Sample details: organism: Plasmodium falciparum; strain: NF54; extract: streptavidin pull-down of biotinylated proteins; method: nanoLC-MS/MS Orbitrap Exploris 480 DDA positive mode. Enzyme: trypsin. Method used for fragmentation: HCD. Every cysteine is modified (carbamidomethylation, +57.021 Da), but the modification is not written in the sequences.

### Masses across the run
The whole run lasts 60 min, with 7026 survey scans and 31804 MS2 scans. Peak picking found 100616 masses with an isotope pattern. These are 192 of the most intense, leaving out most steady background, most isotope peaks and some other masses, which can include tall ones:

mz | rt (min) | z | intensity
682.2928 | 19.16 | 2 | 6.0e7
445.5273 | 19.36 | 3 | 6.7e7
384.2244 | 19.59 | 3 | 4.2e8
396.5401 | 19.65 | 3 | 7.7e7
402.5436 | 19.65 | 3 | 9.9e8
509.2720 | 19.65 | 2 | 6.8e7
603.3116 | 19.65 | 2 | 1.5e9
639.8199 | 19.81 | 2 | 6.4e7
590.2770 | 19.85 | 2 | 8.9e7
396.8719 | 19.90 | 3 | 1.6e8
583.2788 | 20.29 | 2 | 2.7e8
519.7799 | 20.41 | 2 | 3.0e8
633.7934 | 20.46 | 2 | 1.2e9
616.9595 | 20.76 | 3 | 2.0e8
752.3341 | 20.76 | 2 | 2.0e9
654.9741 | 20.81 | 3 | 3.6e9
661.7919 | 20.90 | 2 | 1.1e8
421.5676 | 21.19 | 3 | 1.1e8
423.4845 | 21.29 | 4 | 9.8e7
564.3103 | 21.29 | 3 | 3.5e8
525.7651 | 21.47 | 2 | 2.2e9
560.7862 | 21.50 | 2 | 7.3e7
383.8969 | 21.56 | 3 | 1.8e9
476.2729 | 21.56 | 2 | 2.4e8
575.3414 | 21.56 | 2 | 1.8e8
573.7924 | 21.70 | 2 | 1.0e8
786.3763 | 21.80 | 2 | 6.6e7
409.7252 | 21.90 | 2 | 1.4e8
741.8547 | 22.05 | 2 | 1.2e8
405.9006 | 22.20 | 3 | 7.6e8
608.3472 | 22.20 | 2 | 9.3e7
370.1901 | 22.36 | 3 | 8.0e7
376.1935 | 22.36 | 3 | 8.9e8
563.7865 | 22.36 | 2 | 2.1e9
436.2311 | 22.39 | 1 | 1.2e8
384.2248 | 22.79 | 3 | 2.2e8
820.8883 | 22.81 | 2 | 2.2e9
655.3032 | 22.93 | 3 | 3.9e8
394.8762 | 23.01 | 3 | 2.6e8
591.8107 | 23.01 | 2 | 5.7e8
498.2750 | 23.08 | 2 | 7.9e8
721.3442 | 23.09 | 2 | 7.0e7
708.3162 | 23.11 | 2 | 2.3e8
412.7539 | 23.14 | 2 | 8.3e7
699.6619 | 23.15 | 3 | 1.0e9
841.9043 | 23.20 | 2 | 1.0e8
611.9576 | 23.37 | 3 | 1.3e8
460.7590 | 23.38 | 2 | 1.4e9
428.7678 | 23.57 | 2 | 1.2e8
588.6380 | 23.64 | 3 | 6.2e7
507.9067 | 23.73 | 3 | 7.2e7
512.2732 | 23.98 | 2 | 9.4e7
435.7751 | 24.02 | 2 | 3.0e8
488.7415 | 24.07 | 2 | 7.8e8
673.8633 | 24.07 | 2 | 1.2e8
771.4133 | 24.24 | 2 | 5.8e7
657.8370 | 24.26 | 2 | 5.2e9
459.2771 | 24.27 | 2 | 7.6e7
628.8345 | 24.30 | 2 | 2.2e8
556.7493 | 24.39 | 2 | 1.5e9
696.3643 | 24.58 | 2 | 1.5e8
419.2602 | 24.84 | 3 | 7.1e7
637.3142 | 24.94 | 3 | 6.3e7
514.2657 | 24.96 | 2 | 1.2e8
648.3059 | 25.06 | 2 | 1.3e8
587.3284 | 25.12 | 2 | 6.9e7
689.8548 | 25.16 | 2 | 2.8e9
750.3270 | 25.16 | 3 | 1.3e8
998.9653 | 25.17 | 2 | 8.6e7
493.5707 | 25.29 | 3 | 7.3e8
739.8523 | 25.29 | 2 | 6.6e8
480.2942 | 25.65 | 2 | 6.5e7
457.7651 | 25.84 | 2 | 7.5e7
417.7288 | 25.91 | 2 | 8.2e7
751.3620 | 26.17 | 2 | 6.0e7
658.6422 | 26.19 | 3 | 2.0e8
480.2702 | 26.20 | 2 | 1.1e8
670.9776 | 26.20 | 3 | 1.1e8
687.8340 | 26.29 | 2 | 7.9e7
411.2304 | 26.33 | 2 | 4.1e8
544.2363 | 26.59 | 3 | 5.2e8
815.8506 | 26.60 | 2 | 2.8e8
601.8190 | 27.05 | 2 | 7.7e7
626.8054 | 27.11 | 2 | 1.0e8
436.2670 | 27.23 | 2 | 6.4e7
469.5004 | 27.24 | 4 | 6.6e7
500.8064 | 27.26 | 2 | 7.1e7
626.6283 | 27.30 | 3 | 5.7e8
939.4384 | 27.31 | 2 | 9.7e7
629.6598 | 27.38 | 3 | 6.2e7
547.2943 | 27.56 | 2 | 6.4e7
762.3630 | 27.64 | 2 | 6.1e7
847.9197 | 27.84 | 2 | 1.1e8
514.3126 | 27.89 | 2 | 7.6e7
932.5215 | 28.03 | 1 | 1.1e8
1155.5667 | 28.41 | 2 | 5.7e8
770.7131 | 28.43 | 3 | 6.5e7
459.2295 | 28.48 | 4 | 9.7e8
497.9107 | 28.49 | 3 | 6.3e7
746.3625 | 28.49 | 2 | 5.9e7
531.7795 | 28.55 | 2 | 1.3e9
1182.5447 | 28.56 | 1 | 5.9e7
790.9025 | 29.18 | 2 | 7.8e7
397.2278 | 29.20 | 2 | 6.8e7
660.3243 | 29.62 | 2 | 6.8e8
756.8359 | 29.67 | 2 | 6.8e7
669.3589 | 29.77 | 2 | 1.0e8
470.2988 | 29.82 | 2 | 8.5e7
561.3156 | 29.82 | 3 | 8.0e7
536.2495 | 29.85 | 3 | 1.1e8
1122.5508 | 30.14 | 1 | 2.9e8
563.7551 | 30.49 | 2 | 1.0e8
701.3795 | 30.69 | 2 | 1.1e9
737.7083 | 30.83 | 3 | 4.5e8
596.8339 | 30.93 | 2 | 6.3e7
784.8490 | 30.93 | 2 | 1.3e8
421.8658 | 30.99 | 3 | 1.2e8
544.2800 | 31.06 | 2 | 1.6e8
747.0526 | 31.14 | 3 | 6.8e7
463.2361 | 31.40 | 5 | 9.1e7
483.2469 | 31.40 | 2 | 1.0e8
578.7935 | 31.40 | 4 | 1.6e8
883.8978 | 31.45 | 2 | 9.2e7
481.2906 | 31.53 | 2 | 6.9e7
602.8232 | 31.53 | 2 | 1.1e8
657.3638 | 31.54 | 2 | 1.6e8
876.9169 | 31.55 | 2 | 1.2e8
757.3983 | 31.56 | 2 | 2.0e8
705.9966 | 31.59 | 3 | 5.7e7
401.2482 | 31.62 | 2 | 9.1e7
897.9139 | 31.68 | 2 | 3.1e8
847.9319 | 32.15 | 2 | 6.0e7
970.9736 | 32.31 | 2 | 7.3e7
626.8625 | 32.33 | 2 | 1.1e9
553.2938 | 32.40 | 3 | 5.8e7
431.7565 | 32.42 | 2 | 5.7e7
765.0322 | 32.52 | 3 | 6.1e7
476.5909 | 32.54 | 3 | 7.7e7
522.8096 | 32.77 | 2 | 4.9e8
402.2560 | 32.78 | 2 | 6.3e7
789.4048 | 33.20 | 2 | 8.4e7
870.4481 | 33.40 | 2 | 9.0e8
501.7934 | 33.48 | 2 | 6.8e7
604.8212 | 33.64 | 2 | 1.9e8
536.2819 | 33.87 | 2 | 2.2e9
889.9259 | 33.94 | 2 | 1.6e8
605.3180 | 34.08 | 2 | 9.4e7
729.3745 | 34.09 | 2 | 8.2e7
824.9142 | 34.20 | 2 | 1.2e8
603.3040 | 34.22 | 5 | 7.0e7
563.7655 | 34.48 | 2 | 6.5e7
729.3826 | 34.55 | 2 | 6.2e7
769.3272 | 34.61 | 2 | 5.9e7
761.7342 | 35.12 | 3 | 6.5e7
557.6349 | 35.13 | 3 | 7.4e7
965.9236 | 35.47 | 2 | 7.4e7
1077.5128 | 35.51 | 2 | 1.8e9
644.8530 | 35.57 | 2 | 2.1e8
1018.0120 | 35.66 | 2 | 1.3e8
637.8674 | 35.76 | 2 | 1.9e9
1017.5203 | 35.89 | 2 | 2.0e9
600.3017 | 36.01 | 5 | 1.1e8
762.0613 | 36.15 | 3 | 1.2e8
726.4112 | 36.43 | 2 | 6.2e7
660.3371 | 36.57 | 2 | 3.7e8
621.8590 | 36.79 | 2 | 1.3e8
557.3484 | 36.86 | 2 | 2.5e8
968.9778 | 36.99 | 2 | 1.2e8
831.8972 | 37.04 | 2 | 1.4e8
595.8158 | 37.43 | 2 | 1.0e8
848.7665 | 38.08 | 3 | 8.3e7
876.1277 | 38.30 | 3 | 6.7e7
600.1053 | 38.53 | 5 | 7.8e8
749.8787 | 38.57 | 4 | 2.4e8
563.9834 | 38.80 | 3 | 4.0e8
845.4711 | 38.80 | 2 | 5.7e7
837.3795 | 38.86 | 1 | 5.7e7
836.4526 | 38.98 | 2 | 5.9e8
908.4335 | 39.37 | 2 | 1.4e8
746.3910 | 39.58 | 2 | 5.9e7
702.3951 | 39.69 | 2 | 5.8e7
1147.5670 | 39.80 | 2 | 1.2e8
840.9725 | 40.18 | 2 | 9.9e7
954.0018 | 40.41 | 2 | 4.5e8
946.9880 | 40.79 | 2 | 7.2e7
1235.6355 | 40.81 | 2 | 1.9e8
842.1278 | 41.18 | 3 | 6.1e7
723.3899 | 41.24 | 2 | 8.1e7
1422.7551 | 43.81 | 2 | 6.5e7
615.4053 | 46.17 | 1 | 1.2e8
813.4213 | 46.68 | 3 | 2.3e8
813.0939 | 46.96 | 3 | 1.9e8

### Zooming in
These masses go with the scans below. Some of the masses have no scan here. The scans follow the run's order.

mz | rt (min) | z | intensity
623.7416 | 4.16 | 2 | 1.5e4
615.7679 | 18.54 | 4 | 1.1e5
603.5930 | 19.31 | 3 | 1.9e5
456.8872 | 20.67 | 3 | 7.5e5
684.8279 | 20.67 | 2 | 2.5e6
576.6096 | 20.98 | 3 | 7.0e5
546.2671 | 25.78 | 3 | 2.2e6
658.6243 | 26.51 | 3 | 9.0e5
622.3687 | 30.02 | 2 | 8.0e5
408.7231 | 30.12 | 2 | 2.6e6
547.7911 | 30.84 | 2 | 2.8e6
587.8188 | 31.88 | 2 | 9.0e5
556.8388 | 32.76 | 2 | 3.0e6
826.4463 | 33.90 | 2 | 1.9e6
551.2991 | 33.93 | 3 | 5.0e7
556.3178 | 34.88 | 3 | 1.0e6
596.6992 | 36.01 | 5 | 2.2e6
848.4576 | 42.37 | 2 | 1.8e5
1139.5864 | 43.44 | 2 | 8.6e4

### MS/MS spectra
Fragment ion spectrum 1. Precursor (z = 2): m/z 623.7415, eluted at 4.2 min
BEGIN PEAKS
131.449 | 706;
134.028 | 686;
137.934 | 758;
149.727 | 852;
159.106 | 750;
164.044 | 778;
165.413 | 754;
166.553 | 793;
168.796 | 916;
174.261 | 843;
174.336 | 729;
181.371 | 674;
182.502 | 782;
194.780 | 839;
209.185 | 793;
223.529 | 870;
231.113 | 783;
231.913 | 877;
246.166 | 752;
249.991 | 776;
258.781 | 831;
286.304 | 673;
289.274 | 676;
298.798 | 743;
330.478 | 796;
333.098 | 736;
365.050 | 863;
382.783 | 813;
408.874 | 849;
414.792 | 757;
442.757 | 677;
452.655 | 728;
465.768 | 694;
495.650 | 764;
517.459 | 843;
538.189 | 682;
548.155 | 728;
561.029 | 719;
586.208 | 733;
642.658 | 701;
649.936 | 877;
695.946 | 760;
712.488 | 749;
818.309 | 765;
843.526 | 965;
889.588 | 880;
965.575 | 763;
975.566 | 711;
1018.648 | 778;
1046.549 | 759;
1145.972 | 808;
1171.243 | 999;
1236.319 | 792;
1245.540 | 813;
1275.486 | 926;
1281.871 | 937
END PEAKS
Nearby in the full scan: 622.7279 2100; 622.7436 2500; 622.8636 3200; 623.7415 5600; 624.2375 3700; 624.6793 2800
Marked peaks: nothing assigned
Peptide: no reliable match

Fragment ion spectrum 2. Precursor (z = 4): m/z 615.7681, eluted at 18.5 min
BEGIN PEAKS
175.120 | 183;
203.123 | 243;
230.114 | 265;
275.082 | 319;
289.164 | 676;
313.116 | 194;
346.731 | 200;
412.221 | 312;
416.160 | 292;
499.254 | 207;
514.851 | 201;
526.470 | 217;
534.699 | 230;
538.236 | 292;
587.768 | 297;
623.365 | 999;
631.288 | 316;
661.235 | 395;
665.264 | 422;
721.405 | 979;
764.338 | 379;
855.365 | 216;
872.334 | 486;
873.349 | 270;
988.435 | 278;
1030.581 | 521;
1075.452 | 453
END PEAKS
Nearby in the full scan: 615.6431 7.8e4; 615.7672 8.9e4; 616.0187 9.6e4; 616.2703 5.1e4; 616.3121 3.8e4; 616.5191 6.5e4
Marked peaks:
y1 +R 175.120
y2 +N 289.164
y5 +CTD 665.264
y6 +V 764.338
y8 +SH 988.435
y9 +S 1075.452
y9²⁺ 538.236
y10²⁺ +V 587.768
y11²⁺ +S 631.288
b5 661.235
b7 +PN 872.334
internal YHD 416.160
Peptide: NMYHDPNVNNSVSSHVCTDNR 0.99

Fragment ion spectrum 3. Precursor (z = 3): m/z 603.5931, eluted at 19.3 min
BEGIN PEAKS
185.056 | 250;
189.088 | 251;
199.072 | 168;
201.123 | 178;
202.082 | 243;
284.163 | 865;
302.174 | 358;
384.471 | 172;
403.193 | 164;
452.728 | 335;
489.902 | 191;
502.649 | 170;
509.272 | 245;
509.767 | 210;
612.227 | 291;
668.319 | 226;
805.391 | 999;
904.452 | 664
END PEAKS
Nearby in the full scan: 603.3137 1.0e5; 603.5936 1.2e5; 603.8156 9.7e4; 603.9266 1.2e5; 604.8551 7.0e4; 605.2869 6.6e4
Marked peaks: nothing assigned
Peptide: unassigned

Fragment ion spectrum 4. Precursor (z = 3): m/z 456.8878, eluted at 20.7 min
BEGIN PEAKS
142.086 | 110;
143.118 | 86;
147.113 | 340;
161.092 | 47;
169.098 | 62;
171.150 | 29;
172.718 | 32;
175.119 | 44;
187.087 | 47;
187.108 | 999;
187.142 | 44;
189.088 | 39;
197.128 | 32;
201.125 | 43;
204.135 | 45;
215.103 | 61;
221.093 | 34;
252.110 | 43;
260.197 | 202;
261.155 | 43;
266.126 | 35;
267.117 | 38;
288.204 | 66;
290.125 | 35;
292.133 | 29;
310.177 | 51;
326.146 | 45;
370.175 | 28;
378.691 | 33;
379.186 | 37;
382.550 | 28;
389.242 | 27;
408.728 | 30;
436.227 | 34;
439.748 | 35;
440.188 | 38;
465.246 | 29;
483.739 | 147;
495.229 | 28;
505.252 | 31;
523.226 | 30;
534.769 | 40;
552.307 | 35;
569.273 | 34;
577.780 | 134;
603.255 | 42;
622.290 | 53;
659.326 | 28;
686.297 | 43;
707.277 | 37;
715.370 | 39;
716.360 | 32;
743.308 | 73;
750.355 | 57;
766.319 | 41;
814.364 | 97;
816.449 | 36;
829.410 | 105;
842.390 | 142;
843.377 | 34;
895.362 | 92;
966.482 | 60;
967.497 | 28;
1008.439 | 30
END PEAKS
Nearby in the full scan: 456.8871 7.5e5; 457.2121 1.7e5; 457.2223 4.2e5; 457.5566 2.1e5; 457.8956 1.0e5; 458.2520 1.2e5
Marked peaks:
y1 +K 147.113
y2 +I 260.197
y3 +E 389.242
y4 +Y 552.307
y5 +Y 715.370
y6 +N 829.410
y7 +H 966.482
y7²⁺ 483.739
y9²⁺ +ST 577.780
b2 +DV 215.103
y9-NH3²⁺ 569.273
b10-NH3²⁺ 603.255
a2 187.108
internal ST-CO 161.092
internal ST 189.088
internal HN 252.110
internal STH 326.146
internal STHN 440.188
Peptide: DVSTHNYYEIK 0.99

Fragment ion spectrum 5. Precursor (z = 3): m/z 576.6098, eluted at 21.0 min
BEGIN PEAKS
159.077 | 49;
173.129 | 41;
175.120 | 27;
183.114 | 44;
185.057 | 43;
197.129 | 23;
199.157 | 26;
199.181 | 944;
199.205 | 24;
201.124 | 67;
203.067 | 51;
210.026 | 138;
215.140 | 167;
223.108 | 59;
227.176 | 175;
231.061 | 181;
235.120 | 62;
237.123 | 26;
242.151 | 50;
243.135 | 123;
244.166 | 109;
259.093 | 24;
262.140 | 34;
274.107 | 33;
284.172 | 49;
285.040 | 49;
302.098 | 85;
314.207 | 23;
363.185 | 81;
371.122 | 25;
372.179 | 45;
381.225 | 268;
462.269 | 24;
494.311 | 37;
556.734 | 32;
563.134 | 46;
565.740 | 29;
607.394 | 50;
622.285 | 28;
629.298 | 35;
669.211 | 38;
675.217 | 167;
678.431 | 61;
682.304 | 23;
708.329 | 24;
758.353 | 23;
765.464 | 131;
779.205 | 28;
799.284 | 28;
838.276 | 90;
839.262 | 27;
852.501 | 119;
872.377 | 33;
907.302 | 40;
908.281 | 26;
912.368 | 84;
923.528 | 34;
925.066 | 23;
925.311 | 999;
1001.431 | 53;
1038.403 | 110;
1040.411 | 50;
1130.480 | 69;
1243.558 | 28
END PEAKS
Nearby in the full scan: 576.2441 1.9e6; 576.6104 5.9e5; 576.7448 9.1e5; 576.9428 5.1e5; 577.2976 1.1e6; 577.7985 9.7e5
Marked peaks:
y1 +R 175.120
y5 629.298
y6 +E 758.353
y8 +EN 1001.431
y9 +E 1130.480
y9²⁺ 565.740
y10 +I 1243.558
y10²⁺ 622.285
b2 +LE 243.135
b3 +E 372.179
y9-H2O²⁺ 556.734
a2 215.140
Peptide: LEEIIEENESHTER 0.90

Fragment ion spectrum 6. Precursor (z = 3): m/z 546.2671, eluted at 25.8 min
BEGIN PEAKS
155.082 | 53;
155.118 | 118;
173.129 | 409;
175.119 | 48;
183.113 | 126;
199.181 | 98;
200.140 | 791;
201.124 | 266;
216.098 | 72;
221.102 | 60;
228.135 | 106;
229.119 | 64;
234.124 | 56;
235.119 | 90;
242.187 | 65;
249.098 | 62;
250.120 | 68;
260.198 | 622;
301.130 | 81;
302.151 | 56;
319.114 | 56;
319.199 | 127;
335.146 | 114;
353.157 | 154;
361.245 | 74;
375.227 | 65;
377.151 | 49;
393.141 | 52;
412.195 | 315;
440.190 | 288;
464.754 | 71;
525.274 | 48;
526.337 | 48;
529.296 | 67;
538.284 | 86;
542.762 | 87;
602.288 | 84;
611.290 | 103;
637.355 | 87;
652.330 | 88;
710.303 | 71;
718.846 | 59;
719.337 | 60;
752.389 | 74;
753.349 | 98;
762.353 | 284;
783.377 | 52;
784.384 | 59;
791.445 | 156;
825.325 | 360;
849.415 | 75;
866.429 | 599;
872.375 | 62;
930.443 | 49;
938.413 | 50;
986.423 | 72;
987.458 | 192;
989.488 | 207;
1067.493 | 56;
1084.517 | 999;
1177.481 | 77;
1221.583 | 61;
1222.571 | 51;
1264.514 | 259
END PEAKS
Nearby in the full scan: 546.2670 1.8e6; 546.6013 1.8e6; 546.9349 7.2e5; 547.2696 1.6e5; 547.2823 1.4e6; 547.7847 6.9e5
Marked peaks:
y2 +IK 260.198
y3 +D 375.227
y4 +Y 538.284
y5 +N 652.330
y6 +M 783.377
y7 +F 930.443
y8 +G 987.458
y9 +P 1084.517
y9²⁺ 542.762
y10 +H 1221.583
y10²⁺ 611.290
y12²⁺ +SQ 718.846
y13²⁺ +S 762.353
b2 +IS 201.124
y2-H2O 242.187
y9-NH3 1067.493
y10-H2O²⁺ 602.288
y13-H2O²⁺ 753.349
b2-H2O 183.113
a2 173.129
internal PG 155.082
internal SQ 216.098
internal DI 229.119
internal HP 235.119
internal PGF 302.151
internal SQH-H2O 335.146
internal SQH 353.157
internal NYD 393.141
internal SSQH 440.190
internal PGFMNY 710.303
Peptide: ISSQHPGFMNYDIK 0.99

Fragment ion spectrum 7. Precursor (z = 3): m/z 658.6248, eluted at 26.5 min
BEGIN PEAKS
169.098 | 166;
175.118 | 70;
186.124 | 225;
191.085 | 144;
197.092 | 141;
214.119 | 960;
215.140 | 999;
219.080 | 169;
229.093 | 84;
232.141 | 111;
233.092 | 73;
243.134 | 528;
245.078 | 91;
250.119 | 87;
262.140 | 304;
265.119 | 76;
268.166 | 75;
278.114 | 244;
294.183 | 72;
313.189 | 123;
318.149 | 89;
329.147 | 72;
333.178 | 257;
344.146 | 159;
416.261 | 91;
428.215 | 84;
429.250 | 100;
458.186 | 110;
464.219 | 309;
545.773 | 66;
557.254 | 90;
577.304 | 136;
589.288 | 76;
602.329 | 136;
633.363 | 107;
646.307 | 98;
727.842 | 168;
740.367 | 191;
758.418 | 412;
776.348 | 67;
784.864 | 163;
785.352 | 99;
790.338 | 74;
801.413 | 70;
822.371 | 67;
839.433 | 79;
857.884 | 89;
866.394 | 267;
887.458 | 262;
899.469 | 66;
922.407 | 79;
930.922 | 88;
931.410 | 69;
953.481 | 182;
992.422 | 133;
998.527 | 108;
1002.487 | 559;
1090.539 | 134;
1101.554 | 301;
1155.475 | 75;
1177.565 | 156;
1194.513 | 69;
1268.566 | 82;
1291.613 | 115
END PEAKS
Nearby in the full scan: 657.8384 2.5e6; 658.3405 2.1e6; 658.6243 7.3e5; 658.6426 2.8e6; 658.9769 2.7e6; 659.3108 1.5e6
Marked peaks:
y2 +FK 294.183
y6 822.371
y9 +NEE 1194.513
Peptide: SSNNIYTNEEDEFHFK 0.60
Probable second peptide in the scan: VNVDEVGGEALGR, 2+, precursor 657.84. Ions: y1 175.118, b2 214.119, y2 232.141, b3 313.189, y4 416.261, b4 428.215, b5 557.254, y6 602.329, y8 758.418, y9 887.458, y10 1002.487, y11 1101.554

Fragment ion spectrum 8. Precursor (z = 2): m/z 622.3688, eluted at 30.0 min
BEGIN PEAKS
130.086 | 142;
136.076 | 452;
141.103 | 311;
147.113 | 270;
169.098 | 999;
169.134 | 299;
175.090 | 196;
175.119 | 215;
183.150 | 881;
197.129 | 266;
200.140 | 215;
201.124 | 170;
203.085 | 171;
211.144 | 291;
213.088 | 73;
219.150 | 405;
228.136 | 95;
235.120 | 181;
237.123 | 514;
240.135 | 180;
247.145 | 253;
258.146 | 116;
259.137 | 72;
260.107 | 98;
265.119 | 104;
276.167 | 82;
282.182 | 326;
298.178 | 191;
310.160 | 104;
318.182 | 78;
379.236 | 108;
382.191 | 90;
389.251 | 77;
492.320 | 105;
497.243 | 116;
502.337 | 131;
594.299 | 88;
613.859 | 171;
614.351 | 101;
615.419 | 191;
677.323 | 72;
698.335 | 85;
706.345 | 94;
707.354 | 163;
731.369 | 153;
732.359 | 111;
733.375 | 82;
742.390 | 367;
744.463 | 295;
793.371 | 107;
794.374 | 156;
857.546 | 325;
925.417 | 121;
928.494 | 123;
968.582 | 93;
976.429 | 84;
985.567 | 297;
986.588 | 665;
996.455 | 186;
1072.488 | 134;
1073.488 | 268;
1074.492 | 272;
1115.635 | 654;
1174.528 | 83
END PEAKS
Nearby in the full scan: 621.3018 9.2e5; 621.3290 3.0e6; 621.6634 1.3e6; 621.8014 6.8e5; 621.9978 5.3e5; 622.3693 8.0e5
Marked peaks:
y1 +R 175.119
y2 +T 276.167
y3 +I 389.251
y4 +L 502.337
y5 +L 615.419
y6 +E 744.463
y7 +L 857.546
y8 +E 986.588
y9 +E 1115.635
b2 +KE 258.146
y2-NH3 259.137
b2-H2O 240.135
prec-NH3²⁺ 613.859
Peptide: KEELELLITR 0.99

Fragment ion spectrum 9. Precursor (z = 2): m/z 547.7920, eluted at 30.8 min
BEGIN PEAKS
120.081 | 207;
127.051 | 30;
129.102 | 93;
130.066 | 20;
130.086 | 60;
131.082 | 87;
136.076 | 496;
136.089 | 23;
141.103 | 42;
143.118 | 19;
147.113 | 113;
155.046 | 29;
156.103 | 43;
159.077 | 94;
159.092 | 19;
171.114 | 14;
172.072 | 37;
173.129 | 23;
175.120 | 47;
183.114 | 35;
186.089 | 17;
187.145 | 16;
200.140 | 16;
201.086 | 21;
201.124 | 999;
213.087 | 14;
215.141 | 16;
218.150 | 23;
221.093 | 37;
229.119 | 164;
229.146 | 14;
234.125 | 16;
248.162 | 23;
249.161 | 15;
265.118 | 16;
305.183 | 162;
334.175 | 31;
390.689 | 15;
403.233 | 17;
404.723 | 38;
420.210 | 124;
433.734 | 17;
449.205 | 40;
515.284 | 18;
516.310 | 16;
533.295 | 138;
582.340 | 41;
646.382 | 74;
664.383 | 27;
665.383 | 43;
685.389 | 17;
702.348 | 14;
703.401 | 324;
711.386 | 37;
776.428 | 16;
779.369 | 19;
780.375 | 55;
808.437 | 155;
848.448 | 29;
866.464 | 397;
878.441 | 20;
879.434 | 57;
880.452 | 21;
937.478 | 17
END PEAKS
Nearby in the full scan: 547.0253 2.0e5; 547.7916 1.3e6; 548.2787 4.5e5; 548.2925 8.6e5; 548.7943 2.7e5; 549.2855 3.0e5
Marked peaks:
y1 +K 147.113
y2 +T 248.162
y3 +G 305.183
y4 +D 420.210
y5 +I 533.295
y6 +I 646.382
y7 +G 703.401
y8 +Y 866.464
y8²⁺ 433.734
b2 +DI 229.119
b4 +YG 449.205
y1-H2O 129.102
y1-NH3 130.086
y5-H2O 515.284
y7-H2O 685.389
y8-H2O 848.448
a2 201.124
internal GT-CO 131.082
internal GI-CO 143.118
internal GT 159.077
internal GI 171.114
internal YG 221.093
internal IYG 334.175
Imm-Y 136.076
Peptide: DIYGIIDGTK 0.99

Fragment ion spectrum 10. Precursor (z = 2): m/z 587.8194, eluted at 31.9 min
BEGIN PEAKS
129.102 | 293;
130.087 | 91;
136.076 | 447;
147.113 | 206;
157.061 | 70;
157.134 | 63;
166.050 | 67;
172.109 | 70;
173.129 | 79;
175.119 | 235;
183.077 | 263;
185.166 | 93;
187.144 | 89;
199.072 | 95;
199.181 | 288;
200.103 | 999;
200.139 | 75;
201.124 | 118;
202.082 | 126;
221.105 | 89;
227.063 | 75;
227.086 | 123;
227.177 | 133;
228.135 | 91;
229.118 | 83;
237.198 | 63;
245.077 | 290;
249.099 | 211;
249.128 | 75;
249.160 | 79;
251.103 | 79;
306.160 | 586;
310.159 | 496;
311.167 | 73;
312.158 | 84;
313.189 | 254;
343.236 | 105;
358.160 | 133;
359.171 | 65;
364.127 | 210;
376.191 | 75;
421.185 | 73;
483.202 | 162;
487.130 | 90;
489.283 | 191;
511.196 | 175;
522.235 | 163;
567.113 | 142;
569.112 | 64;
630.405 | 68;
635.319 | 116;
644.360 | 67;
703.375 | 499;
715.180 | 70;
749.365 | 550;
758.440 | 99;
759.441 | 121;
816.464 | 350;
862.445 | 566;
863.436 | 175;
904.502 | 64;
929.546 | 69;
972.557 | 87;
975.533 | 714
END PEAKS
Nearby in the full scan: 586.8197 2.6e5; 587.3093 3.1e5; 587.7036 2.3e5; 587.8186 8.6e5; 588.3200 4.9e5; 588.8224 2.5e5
Marked peaks:
y1 +R 175.119
y2 +M 306.160
y3 +D 421.185
y4 +T 522.235
y5 +L 635.319
y6 +N 749.365
y7 +L 862.445
y8 +L 975.533
b2 +AQ 200.103
b3 +L 313.189
b2-NH3 183.077
a2 172.109
Peptide: AQLLNLTDMR 0.99

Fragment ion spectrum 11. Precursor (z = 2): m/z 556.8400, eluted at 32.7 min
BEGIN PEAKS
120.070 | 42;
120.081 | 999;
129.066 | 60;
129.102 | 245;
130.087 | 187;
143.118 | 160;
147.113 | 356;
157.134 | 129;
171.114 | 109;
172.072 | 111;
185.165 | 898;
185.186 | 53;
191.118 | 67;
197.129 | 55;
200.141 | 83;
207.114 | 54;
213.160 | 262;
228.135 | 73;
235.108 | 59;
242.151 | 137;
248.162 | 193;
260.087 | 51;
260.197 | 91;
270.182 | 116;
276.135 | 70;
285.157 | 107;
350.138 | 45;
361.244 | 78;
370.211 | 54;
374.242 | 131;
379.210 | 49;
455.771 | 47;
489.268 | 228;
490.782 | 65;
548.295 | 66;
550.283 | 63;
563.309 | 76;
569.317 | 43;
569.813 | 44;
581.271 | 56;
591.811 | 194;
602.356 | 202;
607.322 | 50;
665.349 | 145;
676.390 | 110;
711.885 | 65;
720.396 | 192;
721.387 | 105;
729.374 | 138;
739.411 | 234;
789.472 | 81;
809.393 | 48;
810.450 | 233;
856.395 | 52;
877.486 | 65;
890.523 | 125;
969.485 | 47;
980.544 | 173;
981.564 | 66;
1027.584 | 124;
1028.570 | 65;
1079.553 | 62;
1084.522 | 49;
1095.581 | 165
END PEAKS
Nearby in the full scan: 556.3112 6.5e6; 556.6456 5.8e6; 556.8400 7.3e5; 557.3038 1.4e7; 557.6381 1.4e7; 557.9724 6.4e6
Marked peaks: nothing assigned
Peptide: unknown
A peptide near this m/z would explain some peaks: GGIGNIQHTLISDITK, 3+, precursor 556.31. Ions: y1 147.113, b3 228.135, y2 248.162, b4 285.157, y3 361.244, y6 676.390, y7 789.472, y8 890.523, y9 1027.584

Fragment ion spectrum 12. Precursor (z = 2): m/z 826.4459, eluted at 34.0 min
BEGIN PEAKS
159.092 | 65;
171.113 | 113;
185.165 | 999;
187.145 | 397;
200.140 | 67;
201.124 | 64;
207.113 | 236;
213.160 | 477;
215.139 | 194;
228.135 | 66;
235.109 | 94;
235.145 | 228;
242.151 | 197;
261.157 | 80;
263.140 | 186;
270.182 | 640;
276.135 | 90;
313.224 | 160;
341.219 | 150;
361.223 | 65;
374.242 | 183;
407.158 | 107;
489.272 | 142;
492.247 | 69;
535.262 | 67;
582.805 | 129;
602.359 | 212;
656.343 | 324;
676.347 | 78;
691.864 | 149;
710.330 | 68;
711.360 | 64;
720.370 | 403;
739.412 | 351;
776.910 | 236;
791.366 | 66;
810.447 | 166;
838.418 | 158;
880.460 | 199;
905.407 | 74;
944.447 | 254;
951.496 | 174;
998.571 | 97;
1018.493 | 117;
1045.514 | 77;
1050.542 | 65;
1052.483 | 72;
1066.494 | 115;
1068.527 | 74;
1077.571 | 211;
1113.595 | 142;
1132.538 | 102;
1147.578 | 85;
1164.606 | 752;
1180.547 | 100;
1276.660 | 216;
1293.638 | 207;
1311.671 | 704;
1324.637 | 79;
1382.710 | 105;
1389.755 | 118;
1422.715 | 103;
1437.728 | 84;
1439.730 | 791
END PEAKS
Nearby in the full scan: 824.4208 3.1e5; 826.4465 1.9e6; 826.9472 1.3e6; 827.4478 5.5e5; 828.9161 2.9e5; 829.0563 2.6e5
Marked peaks:
y8 998.571
y9 +D 1113.595
y10 +Y 1276.660
y11 +I 1389.755
b2 +YV 263.140
a2 235.145
Peptide: YVIYDNNLLQLQR 0.90

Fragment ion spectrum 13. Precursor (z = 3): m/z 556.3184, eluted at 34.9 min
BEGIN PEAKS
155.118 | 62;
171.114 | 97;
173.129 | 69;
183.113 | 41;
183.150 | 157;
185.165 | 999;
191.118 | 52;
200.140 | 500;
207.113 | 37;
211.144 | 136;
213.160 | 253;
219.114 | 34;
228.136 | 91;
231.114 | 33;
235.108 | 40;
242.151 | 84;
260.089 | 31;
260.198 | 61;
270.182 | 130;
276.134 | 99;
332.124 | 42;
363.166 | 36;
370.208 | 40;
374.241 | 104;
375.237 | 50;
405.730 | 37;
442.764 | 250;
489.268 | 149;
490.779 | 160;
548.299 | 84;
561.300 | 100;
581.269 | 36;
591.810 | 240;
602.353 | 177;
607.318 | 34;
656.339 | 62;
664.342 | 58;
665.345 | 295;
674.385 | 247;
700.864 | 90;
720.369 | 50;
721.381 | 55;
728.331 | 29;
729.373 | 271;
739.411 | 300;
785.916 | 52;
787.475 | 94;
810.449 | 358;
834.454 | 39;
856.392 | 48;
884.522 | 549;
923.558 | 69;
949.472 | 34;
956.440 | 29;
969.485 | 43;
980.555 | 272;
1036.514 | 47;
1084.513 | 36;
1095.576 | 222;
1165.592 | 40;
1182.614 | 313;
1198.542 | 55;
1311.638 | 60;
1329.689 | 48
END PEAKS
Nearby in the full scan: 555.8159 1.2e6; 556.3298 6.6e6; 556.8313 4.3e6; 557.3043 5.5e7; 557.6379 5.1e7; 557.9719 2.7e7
Marked peaks: nothing assigned
Peptide: none found

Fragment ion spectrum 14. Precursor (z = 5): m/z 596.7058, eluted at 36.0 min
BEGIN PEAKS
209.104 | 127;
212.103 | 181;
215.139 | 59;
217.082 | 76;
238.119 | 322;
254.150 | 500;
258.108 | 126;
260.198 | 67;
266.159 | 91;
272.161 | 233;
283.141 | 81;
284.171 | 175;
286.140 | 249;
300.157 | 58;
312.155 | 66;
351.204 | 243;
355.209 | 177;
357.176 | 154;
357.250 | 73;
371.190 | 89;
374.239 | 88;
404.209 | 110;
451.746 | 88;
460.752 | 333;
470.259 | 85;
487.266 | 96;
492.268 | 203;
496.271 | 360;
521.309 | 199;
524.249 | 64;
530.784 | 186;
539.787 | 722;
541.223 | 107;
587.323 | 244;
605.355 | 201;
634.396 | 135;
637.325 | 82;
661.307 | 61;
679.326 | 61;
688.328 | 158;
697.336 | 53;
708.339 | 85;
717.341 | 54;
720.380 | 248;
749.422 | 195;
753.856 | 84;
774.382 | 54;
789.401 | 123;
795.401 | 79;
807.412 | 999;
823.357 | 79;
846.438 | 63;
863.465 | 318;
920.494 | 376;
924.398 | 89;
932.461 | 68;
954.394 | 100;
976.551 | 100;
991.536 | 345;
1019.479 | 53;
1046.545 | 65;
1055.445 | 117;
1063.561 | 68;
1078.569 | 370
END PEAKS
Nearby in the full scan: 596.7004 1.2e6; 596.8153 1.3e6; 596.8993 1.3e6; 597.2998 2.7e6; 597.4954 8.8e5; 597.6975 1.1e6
Marked peaks: nothing assigned
Peptide: no peptide assigned
A peptide near this m/z would explain some peaks: ESLNDLFNIK, 2+, precursor 596.82. Ions: b2 217.082, y2 260.198, y3 374.239, y4 521.309, y5 634.396, y6 749.422, y7 863.465, y8 976.551

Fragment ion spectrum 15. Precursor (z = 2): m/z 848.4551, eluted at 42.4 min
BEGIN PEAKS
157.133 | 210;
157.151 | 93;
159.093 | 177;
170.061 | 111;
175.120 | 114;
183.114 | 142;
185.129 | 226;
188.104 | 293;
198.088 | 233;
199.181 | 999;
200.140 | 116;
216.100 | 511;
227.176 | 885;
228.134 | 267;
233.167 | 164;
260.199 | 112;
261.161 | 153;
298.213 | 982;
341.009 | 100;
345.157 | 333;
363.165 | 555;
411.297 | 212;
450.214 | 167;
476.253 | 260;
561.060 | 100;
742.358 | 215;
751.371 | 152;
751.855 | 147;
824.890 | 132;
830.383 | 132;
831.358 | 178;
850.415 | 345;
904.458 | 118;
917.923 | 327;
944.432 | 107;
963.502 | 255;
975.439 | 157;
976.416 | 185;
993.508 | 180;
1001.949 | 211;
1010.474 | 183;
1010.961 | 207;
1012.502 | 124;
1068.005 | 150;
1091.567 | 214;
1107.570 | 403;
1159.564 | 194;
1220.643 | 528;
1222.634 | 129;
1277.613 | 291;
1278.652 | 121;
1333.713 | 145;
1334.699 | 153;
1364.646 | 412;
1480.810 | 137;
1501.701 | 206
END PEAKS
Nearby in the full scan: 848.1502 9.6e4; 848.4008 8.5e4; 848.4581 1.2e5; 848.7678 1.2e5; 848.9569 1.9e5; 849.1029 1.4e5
Marked peaks:
y2 +IK 260.199
y8 993.508
y9 +N 1107.570
y10 +I 1220.643
y11 +L 1333.713
y12 +F 1480.810
b2 +NT 216.100
b3 +F 363.165
b4 +L 476.253
b2-H2O 198.088
b3-H2O 345.157
a2 188.104
Peptide: NTFLINDDIYNLIK 0.90

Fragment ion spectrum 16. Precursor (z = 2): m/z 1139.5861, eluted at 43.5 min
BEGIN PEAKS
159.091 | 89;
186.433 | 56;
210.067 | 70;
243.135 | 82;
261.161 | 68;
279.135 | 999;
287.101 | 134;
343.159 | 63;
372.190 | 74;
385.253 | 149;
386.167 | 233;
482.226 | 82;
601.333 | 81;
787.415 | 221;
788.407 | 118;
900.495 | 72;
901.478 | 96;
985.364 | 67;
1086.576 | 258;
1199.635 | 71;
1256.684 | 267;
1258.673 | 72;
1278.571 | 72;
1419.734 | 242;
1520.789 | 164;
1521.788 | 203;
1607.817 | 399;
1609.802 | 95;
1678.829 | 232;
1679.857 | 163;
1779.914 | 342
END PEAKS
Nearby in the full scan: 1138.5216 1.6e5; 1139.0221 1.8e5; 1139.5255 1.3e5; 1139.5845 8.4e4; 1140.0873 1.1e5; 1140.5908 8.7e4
Marked peaks:
y3 +PIR 385.253
y5 +SE 601.333
y6 +W 787.415
y7 +I 900.495
y8 +W 1086.576
y9 +I 1199.635
y10 +G 1256.684
y11 +Y 1419.734
y12 +T 1520.789
y13 +S 1607.817
y14 +A 1678.829
y15 +T 1779.914
b4 386.167
b5-NH3 482.226
internal GND 287.101
internal NDI 343.159
Imm-W 159.091
y12 isotope 1521.788
Peptide: VGNDITASTYGIWIWSEPIR 0.99

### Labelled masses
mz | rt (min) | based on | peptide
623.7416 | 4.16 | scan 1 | unassigned
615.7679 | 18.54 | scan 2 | NMYHDPNVNNSVSSHVCTDNR
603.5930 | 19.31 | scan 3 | unassigned
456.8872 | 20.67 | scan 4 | DVSTHNYYEIK
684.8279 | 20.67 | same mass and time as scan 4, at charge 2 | DVSTHNYYEIK
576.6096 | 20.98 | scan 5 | LEEIIEENESHTER
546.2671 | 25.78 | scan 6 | ISSQHPGFMNYDIK
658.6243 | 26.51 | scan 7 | SSNNIYTNEEDEFHFK (uncertain)
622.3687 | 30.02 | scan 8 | KEELELLITR
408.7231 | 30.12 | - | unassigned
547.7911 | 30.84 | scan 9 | DIYGIIDGTK
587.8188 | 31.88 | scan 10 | AQLLNLTDMR
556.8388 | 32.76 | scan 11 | unassigned
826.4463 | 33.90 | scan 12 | YVIYDNNLLQLQR
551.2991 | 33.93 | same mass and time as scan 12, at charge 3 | YVIYDNNLLQLQR
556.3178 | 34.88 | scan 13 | unassigned
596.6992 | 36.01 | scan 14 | unassigned
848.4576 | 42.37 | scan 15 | NTFLINDDIYNLIK
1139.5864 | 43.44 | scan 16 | VGNDITASTYGIWIWSEPIR